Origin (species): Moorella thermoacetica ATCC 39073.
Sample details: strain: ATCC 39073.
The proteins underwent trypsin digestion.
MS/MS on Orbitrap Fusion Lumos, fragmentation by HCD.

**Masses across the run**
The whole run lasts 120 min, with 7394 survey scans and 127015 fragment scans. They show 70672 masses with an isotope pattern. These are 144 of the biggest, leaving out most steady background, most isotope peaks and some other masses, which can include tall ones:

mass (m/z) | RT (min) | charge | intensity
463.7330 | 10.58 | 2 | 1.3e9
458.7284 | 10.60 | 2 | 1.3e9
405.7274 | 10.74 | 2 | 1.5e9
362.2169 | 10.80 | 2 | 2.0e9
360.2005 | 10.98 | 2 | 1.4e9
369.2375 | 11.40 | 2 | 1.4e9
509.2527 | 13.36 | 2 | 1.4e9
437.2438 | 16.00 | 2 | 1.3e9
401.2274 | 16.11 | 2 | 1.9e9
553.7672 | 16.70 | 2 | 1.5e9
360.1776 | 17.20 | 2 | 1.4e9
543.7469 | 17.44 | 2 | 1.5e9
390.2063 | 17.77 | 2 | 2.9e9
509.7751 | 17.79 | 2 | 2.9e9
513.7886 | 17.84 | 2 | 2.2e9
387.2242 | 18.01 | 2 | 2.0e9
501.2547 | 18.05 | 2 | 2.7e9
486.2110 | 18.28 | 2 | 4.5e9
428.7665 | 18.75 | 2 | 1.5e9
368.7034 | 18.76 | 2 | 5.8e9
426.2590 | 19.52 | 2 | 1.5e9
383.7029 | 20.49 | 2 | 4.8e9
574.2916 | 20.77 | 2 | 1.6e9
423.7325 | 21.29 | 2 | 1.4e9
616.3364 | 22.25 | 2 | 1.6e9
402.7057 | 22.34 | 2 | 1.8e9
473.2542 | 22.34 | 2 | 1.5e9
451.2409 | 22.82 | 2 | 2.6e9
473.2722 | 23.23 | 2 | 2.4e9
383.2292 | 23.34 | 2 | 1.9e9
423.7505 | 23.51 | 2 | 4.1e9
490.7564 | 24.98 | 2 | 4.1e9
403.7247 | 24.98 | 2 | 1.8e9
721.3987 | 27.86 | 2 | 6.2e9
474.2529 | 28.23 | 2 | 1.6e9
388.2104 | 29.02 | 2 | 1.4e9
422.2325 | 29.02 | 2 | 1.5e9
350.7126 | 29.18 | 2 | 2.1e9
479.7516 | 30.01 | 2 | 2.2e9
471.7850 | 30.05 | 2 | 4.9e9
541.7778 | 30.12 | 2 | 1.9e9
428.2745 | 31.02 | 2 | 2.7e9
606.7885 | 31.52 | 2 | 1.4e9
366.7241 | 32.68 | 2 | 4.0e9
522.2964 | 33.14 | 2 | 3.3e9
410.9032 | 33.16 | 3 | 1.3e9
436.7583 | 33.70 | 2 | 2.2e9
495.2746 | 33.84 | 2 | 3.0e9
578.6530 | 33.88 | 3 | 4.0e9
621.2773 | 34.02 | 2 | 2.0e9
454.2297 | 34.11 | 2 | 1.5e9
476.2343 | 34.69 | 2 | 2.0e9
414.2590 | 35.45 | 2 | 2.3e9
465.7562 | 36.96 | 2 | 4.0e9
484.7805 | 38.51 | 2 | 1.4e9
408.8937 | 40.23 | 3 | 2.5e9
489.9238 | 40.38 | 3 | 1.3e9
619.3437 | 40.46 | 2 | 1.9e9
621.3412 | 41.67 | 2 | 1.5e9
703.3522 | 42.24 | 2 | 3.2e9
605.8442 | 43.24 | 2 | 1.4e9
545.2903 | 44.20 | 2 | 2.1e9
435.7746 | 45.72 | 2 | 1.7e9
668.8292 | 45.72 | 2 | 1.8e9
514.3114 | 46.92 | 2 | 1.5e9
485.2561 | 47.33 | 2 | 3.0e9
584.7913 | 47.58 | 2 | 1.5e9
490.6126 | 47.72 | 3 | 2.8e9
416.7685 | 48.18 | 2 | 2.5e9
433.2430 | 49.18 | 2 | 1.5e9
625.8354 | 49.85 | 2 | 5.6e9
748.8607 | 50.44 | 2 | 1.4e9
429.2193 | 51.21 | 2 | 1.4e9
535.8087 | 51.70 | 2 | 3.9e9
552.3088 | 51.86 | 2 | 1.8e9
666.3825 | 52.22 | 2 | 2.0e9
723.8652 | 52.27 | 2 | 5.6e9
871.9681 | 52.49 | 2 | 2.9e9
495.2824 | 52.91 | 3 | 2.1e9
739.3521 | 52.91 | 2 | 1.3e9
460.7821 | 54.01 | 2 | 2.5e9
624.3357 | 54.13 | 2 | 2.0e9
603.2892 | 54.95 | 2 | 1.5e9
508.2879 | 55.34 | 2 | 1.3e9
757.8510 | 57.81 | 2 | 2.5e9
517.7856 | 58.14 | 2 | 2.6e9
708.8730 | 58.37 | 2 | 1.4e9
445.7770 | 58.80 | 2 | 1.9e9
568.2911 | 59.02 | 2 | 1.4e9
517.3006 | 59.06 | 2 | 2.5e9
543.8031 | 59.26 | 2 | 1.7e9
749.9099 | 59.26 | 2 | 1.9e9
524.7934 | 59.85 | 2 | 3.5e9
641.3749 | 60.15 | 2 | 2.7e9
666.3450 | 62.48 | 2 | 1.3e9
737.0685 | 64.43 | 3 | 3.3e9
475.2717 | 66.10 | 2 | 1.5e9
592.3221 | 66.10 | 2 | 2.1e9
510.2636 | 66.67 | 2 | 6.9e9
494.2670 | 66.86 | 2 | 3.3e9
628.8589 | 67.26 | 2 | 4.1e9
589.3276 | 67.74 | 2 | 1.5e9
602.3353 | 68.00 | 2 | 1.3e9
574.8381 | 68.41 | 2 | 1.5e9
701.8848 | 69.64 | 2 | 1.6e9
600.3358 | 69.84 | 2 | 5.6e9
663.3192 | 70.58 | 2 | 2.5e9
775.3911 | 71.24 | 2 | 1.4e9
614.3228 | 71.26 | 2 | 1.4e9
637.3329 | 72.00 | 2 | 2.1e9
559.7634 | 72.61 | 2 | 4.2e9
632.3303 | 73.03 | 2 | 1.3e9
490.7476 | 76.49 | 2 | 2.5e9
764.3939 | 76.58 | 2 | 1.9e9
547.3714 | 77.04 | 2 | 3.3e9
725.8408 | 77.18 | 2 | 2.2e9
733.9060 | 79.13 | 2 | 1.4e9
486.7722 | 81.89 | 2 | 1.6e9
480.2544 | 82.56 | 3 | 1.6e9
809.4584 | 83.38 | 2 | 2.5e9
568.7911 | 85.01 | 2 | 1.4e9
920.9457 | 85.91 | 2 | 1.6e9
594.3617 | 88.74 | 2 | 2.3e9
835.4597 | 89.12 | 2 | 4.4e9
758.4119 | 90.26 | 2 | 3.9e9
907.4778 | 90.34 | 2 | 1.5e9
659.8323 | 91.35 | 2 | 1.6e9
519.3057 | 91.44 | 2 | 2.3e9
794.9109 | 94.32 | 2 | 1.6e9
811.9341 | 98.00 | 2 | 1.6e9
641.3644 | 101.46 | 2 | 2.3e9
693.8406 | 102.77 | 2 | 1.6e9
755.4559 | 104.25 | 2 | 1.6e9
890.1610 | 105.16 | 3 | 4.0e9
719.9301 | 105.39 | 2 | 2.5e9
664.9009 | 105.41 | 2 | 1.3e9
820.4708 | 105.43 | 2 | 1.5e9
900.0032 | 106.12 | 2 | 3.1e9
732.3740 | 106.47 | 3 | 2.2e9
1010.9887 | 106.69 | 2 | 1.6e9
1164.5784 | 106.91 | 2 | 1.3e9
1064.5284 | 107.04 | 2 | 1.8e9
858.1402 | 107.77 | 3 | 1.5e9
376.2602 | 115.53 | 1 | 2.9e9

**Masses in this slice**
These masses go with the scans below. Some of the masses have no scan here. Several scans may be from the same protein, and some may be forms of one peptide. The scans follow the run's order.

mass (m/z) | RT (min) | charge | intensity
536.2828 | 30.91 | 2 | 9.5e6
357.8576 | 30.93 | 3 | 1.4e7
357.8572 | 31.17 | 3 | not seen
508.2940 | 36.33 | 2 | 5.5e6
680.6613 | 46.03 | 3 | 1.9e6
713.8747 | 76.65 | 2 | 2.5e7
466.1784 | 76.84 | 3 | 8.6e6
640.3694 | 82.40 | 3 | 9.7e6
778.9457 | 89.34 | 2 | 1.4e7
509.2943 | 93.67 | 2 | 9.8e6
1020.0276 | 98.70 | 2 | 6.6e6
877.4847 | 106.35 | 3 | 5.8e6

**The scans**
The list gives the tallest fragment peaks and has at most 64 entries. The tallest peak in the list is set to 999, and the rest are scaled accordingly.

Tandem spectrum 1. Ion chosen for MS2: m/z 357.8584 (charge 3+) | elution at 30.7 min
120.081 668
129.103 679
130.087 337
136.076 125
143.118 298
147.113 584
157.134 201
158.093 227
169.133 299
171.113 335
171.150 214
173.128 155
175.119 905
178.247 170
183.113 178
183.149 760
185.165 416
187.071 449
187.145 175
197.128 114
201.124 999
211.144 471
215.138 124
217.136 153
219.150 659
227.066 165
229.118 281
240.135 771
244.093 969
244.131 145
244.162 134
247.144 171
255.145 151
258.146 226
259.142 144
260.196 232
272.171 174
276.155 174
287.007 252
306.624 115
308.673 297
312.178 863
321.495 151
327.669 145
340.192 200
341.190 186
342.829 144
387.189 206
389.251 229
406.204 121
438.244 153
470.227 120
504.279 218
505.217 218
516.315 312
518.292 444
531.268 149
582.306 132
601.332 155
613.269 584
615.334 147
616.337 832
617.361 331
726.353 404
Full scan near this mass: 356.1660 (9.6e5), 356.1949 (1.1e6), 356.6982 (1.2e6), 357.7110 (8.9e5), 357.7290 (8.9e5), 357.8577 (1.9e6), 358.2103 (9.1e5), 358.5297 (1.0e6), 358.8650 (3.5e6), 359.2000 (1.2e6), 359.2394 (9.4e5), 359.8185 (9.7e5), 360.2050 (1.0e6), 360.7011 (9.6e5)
Fragment assignments: [(175.119, "y1"), (312.178, "y2"), (613.269, "y5"), (726.353, "y6"), (247.144, "b2"), (516.315, "b5"), (158.093, "y1-NH3"), (219.150, "a2"), (120.081, "immonium F")]
Possible identities:
- VFVLGEDHR, almost certain, 99%
From: ABC transporter related protein (Moth_1861, Q2RHC8)

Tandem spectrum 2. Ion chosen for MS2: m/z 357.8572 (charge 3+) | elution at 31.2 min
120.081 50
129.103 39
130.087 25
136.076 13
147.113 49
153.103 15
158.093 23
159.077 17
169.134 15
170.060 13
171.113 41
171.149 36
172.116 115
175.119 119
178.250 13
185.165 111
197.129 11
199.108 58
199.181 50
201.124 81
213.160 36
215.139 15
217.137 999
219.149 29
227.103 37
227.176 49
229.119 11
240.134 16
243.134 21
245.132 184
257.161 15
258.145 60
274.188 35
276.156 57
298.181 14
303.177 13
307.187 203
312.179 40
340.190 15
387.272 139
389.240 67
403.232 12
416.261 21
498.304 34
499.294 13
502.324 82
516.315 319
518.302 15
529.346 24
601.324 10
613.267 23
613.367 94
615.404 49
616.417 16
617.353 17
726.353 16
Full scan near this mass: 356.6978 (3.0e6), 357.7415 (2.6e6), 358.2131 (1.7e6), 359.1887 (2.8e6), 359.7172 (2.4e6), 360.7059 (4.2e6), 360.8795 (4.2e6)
Same precursor as scan 1 and at about the same time. Recurring here: scan 1's b5, y1, y2, y5 and y6.
Fragment assignments: [(175.119, "y1"), (312.179, "y2"), (613.267, "y5"), (726.353, "y6"), (516.315, "b5"), (158.093, "y1-NH3"), (498.304, "b5-H2O"), (219.149, "a2"), (120.081, "immonium F")]
Possible identities:
- VFVLGEDHR, highly likely, 90%
From: ABC transporter related protein (Moth_1861, Q2RHC8)

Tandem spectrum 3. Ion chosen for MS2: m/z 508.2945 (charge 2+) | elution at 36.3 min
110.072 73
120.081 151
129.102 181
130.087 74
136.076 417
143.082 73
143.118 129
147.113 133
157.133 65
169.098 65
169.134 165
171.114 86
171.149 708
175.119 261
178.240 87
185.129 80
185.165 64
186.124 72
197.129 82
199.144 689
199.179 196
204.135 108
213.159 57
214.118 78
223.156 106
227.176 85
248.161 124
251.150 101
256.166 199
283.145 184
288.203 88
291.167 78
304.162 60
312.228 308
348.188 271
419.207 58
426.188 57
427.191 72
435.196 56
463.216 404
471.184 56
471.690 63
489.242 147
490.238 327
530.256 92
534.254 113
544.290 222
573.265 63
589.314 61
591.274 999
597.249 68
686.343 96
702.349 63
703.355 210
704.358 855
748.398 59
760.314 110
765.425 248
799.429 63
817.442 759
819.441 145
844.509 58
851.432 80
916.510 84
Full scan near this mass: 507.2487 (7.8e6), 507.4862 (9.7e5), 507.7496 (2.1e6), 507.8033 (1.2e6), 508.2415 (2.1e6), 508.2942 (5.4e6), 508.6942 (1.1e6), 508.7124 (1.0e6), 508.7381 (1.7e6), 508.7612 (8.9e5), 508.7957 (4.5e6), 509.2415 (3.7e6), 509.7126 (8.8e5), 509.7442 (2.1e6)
Fragment assignments: [(147.113, "y1"), (204.135, "y2"), (291.167, "y3"), (348.188, "y4"), (463.216, "y5"), (534.254, "y6"), (591.274, "y7"), (704.358, "y8"), (817.442, "y9"), (916.510, "y10"), (199.144, "b2"), (312.228, "b3"), (129.102, "y1-H2O"), (130.087, "y1-NH3"), (186.124, "y2-H2O"), (573.265, "y7-H2O"), (686.343, "y8-H2O"), (799.429, "y9-H2O"), (171.149, "a2"), (143.118, "internal LG-CO"), (171.114, "internal LG"), (185.165, "internal VL-CO"), (199.179, "internal LL-CO"), (213.159, "internal VL"), (227.176, "internal LL")]
Possible identities:
- VVLLGAN(+0.98)GSGK, almost certain, 99%
From: ABC transporter related protein (Moth_1861, Q2RHC8)

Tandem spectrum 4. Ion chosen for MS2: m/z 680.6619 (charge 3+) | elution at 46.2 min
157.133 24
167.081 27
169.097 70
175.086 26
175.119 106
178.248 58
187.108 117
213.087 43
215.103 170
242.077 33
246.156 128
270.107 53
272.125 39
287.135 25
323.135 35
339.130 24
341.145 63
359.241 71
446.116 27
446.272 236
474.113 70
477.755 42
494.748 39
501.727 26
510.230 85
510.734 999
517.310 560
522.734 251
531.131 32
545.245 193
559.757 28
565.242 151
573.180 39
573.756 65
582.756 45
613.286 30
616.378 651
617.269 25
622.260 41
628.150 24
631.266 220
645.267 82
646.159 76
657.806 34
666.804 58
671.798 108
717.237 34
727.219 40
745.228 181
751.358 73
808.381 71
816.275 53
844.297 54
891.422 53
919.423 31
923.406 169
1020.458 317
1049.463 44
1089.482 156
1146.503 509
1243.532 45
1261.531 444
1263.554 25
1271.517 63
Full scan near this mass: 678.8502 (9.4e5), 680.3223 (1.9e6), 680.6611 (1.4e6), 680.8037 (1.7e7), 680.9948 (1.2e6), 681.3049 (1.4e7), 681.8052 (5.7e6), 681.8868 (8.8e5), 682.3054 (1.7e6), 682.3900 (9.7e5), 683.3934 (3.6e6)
Fragment assignments: no ion series assigned
Possible identities: no reliable match

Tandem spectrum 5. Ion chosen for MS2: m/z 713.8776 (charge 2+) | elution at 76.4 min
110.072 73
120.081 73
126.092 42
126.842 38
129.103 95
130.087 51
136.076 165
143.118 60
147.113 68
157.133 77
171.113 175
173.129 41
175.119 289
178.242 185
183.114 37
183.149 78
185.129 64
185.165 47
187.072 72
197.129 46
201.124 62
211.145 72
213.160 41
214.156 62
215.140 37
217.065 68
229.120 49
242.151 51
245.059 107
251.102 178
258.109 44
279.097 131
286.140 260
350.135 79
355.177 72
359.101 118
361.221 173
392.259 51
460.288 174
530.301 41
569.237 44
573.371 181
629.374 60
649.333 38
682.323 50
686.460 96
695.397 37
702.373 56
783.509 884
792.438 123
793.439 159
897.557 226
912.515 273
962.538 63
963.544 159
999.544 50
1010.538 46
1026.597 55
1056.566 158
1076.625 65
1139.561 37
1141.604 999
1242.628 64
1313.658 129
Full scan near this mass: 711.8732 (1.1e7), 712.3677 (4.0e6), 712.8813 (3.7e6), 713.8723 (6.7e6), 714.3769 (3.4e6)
Fragment assignments: [(175.119, "y1"), (702.373, "y6"), (912.515, "y8"), (999.544, "y9"), (1056.566, "y10"), (1242.628, "y12"), (1313.658, "y13"), (185.129, "b2"), (242.151, "b3"), (157.133, "a2"), (214.156, "a3")]
Possible identities:
- LAGEGSPLEVLADR, highly likely, 90%
From: ABC transporter related protein (Moth_1861, Q2RHC8)

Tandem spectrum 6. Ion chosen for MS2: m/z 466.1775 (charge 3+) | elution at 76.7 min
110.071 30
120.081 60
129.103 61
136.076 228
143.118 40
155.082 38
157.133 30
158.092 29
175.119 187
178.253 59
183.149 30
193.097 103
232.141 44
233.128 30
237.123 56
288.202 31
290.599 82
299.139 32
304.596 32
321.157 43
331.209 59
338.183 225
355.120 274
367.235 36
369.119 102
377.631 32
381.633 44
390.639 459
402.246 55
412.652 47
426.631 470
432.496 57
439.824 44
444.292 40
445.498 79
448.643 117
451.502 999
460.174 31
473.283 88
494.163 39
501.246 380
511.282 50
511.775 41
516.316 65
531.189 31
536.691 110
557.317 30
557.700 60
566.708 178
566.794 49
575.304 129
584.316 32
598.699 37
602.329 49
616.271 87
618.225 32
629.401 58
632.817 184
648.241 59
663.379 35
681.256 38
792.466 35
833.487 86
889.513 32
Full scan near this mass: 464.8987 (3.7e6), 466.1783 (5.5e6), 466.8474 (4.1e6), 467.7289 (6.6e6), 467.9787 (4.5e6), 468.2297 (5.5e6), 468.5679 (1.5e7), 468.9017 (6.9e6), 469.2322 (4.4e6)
Fragment assignments: no ion series assigned
Possible identities: no confident match

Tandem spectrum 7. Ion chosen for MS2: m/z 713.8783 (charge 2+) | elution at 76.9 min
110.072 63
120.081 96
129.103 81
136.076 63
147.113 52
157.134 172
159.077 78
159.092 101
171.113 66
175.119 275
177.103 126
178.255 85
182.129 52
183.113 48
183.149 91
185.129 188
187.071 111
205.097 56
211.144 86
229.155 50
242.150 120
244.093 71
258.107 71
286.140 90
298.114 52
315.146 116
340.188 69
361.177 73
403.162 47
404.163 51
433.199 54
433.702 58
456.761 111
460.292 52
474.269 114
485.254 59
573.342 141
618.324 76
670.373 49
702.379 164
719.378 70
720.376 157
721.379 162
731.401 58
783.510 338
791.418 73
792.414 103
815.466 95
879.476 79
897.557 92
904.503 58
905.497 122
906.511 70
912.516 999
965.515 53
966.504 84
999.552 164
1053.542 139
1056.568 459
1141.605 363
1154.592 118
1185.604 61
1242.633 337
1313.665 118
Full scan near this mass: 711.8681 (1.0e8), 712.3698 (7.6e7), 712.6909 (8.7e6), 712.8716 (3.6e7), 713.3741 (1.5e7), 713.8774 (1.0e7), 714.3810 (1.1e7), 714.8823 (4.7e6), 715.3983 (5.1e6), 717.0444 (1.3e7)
Same precursor as scan 5 and at about the same time. Shared peaks include that scan's b3, y1, y6, y8, y9, y10, y12 and y13.
Fragment assignments: [(175.119, "y1"), (474.269, "y4"), (573.342, "y5"), (702.379, "y6"), (815.466, "y7"), (912.516, "y8"), (456.761, "y8(2+)"), (999.552, "y9"), (1056.568, "y10"), (1185.604, "y11"), (1242.633, "y12"), (1313.665, "y13"), (185.129, "b2"), (242.150, "b3"), (157.134, "a2"), (159.077, "internal GE-CO"), (183.149, "internal PL-CO"), (187.071, "internal GE"), (211.144, "internal PL"), (244.093, "internal GEG"), (258.107, "internal AGE"), (340.188, "internal PLE")]
Possible identities:
- LAGEGSPLEVLADR, almost certain, 99%
From: ABC transporter related protein (Moth_1861, Q2RHC8)

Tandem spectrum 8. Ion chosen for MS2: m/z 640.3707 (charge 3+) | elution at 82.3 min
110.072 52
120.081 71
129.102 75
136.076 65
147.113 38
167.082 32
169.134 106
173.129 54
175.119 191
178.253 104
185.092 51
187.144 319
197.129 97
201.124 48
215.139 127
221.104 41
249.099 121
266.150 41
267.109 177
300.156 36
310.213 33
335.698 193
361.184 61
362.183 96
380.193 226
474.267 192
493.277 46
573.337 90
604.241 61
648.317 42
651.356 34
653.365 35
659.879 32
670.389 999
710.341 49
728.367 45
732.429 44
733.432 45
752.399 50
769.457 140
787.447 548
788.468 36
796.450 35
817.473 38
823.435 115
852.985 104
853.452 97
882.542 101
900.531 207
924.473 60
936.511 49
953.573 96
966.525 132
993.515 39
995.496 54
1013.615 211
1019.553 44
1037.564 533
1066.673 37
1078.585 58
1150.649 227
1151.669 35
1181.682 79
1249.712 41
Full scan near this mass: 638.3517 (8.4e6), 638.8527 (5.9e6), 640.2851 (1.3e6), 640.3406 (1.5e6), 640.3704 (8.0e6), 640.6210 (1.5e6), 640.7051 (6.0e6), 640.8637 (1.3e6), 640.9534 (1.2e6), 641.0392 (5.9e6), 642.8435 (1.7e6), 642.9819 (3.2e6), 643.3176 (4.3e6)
Fragment assignments: [(175.119, "y1"), (361.184, "y3"), (474.267, "y4"), (573.337, "y5"), (670.389, "y6"), (335.698, "y6(2+)"), (769.457, "y7"), (882.542, "y8"), (953.573, "y9"), (1066.673, "y10"), (1181.682, "y11"), (659.879, "y12(2+)"), (796.450, "y15(2+)"), (852.985, "y16(2+)"), (215.139, "b2"), (853.452, "b8"), (966.525, "b9"), (1037.564, "b10"), (1150.649, "b11"), (1249.712, "b12"), (653.365, "y6-NH3"), (787.447, "y15-H2O(2+)"), (900.531, "y17-H2O(2+)"), (197.129, "b2-H2O"), (310.213, "b3-H2O"), (1019.553, "b10-H2O"), (187.144, "a2"), (300.156, "internal DLA"), (110.072, "immonium H")]
Possible identities:
- TIITATHDLAIVPVIADR, almost certain, 99%
From: ABC transporter related protein (Moth_1861, Q2RHC8)

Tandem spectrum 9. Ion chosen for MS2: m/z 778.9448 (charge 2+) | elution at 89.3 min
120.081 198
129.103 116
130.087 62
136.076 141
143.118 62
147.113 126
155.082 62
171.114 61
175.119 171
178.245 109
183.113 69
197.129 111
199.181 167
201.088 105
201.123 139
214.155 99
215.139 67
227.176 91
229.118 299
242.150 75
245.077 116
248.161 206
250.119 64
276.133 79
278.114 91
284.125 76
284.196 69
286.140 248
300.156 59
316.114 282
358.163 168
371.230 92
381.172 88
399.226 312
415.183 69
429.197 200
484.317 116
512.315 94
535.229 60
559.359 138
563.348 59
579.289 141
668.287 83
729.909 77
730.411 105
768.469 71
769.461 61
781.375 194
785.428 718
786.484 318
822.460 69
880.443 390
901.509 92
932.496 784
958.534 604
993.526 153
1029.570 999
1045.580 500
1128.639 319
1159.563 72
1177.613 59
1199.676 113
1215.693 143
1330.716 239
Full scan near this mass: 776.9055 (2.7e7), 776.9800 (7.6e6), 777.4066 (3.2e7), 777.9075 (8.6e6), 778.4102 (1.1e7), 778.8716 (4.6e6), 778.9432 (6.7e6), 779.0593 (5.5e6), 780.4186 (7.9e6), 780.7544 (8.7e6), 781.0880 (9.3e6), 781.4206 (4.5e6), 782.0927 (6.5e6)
Fragment assignments: [(175.119, "y1"), (785.428, "y7"), (932.496, "y8"), (1045.580, "y9"), (1215.693, "y11"), (1330.716, "y12"), (227.176, "b2"), (399.226, "b4"), (199.181, "a2"), (371.230, "a4"), (284.196, "internal GLI"), (286.140, "internal LDG"), (120.081, "immonium F")]
Possible identities:
- ILDGLIFPQQGTVR, almost certain, 99%
From: ABC transporter related protein (Moth_1861, Q2RHC8)

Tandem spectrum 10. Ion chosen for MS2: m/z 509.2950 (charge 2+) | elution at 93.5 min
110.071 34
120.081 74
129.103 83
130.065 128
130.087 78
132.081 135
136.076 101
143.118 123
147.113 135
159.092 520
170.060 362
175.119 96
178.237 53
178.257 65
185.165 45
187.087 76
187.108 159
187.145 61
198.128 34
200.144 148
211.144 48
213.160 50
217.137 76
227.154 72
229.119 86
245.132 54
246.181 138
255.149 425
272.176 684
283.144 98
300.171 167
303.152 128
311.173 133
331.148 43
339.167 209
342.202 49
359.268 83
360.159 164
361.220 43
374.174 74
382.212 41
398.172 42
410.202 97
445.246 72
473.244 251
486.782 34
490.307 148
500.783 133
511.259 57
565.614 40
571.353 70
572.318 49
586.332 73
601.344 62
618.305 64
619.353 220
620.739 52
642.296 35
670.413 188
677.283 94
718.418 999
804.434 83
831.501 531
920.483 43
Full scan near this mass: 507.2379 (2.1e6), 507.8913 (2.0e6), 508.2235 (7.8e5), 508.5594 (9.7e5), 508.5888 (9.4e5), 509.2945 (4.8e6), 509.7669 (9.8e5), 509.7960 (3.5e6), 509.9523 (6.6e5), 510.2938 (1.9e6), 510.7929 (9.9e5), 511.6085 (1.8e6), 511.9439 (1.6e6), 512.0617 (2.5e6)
Fragment assignments: [(147.113, "y1"), (246.181, "y2"), (359.268, "y3"), (490.307, "y4"), (619.353, "y5"), (718.418, "y6"), (831.501, "y7"), (300.171, "b2"), (129.103, "y1-H2O"), (130.087, "y1-NH3"), (601.344, "y5-H2O"), (272.176, "a2"), (500.783, "parent-NH3(2+)"), (185.165, "internal LV-CO"), (213.160, "internal LV"), (217.137, "internal ML-CO"), (229.119, "internal VE"), (245.132, "internal ML"), (342.202, "internal LVE"), (360.159, "internal VEM"), (374.174, "internal EML"), (473.244, "internal LVEM"), (159.092, "immonium W")]
Possible identities:
- WLVEMLVK, almost certain, 99%
From: ABC transporter related protein (Moth_1861, Q2RHC8)

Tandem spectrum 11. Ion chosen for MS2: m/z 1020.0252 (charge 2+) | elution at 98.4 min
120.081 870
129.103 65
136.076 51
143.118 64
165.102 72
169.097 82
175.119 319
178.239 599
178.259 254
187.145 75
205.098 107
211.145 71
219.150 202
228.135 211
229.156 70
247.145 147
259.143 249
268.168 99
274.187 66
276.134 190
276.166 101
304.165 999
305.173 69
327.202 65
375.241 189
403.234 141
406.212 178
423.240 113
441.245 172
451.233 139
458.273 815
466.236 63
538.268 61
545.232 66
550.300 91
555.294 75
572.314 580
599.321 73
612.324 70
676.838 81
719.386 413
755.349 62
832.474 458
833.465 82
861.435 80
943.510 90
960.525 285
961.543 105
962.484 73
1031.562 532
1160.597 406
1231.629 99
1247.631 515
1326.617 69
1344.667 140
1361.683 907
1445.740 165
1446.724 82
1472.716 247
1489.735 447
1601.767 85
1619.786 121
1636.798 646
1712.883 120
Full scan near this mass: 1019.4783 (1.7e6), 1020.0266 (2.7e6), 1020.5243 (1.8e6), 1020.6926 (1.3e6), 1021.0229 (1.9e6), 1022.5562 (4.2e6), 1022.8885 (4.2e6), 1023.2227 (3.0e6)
Fragment assignments: [(175.119, "y1"), (274.187, "y2"), (458.273, "y4"), (572.314, "y5"), (719.386, "y6"), (832.474, "y7"), (960.525, "y8"), (1031.562, "y9"), (1160.597, "y10"), (1247.631, "y11"), (1361.683, "y12"), (1489.735, "y13"), (1636.798, "y14"), (304.165, "b3"), (403.234, "b4"), (550.300, "b5"), (441.245, "y4-NH3"), (555.294, "y5-NH3"), (943.510, "y8-NH3"), (1344.667, "y12-NH3"), (1472.716, "y13-NH3"), (1619.786, "y14-NH3"), (861.435, "b8-H2O"), (129.103, "a2"), (276.166, "a3"), (375.241, "a4"), (205.098, "internal GF"), (219.150, "internal FV-CO"), (247.145, "internal FV"), (276.134, "internal FQ"), (451.233, "internal GFVF"), (120.081, "immonium F")]
Possible identities:
- VGFVFQNSEAQLFNPSVR, almost certain, 99%
From: ABC transporter related protein (Moth_1861, Q2RHC8)

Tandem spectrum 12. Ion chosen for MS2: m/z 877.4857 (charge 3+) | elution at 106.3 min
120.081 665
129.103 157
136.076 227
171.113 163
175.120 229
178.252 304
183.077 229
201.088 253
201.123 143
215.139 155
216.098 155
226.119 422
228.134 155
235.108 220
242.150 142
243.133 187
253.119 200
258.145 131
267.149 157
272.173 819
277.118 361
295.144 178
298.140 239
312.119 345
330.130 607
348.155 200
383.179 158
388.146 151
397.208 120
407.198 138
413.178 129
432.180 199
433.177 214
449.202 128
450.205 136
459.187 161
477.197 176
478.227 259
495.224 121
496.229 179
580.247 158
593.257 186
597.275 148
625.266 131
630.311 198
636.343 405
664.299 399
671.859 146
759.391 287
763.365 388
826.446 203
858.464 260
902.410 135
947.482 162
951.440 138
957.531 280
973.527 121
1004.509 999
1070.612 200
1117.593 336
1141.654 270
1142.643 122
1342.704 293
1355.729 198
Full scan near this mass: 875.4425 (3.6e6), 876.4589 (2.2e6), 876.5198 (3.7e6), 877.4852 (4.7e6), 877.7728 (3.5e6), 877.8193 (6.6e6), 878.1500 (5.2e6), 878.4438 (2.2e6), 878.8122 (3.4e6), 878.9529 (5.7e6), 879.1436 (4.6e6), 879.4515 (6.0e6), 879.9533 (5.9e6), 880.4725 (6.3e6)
Fragment assignments: no ion series assigned
Possible identities: unassigned
Seems to contain ions of: DSISQVASISANDPQIGALVADAMEK [z=3] - y3 407.198, y5 593.257, b6 630.311, y6 664.299, y7 763.365, y9 947.482, y10 1004.509, y11 1117.593, y13 1342.704

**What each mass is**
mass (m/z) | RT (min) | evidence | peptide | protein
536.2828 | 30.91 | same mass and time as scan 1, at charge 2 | VFVLGEDHR | ABC transporter related protein (Q2RHC8)
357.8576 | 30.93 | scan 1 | VFVLGEDHR | ABC transporter related protein (Q2RHC8)
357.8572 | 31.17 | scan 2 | VFVLGEDHR | ABC transporter related protein (Q2RHC8)
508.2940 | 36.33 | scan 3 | VVLLGAN(+0.98)GSGK | ABC transporter related protein (Q2RHC8)
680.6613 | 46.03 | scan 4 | unknown | -
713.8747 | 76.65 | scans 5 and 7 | LAGEGSPLEVLADR | ABC transporter related protein (Q2RHC8)
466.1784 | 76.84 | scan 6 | unknown | -
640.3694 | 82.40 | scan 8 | TIITATHDLAIVPVIADR | ABC transporter related protein (Q2RHC8)
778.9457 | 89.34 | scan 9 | ILDGLIFPQQGTVR | ABC transporter related protein (Q2RHC8)
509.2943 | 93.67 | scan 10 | WLVEMLVK | ABC transporter related protein (Q2RHC8)
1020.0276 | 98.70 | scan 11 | VGFVFQNSEAQLFNPSVR | ABC transporter related protein (Q2RHC8)
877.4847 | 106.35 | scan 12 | unknown | -

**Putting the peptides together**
- Scans 1, 2, 3, 5, 7, 8, 9, 10 and 11: 7 peptides of ABC transporter related protein (Moth_1861, Q2RHC8). These scans cover residues 36-46, 52-65, 89-106, 184-191 and 198-238 of its 265 residues.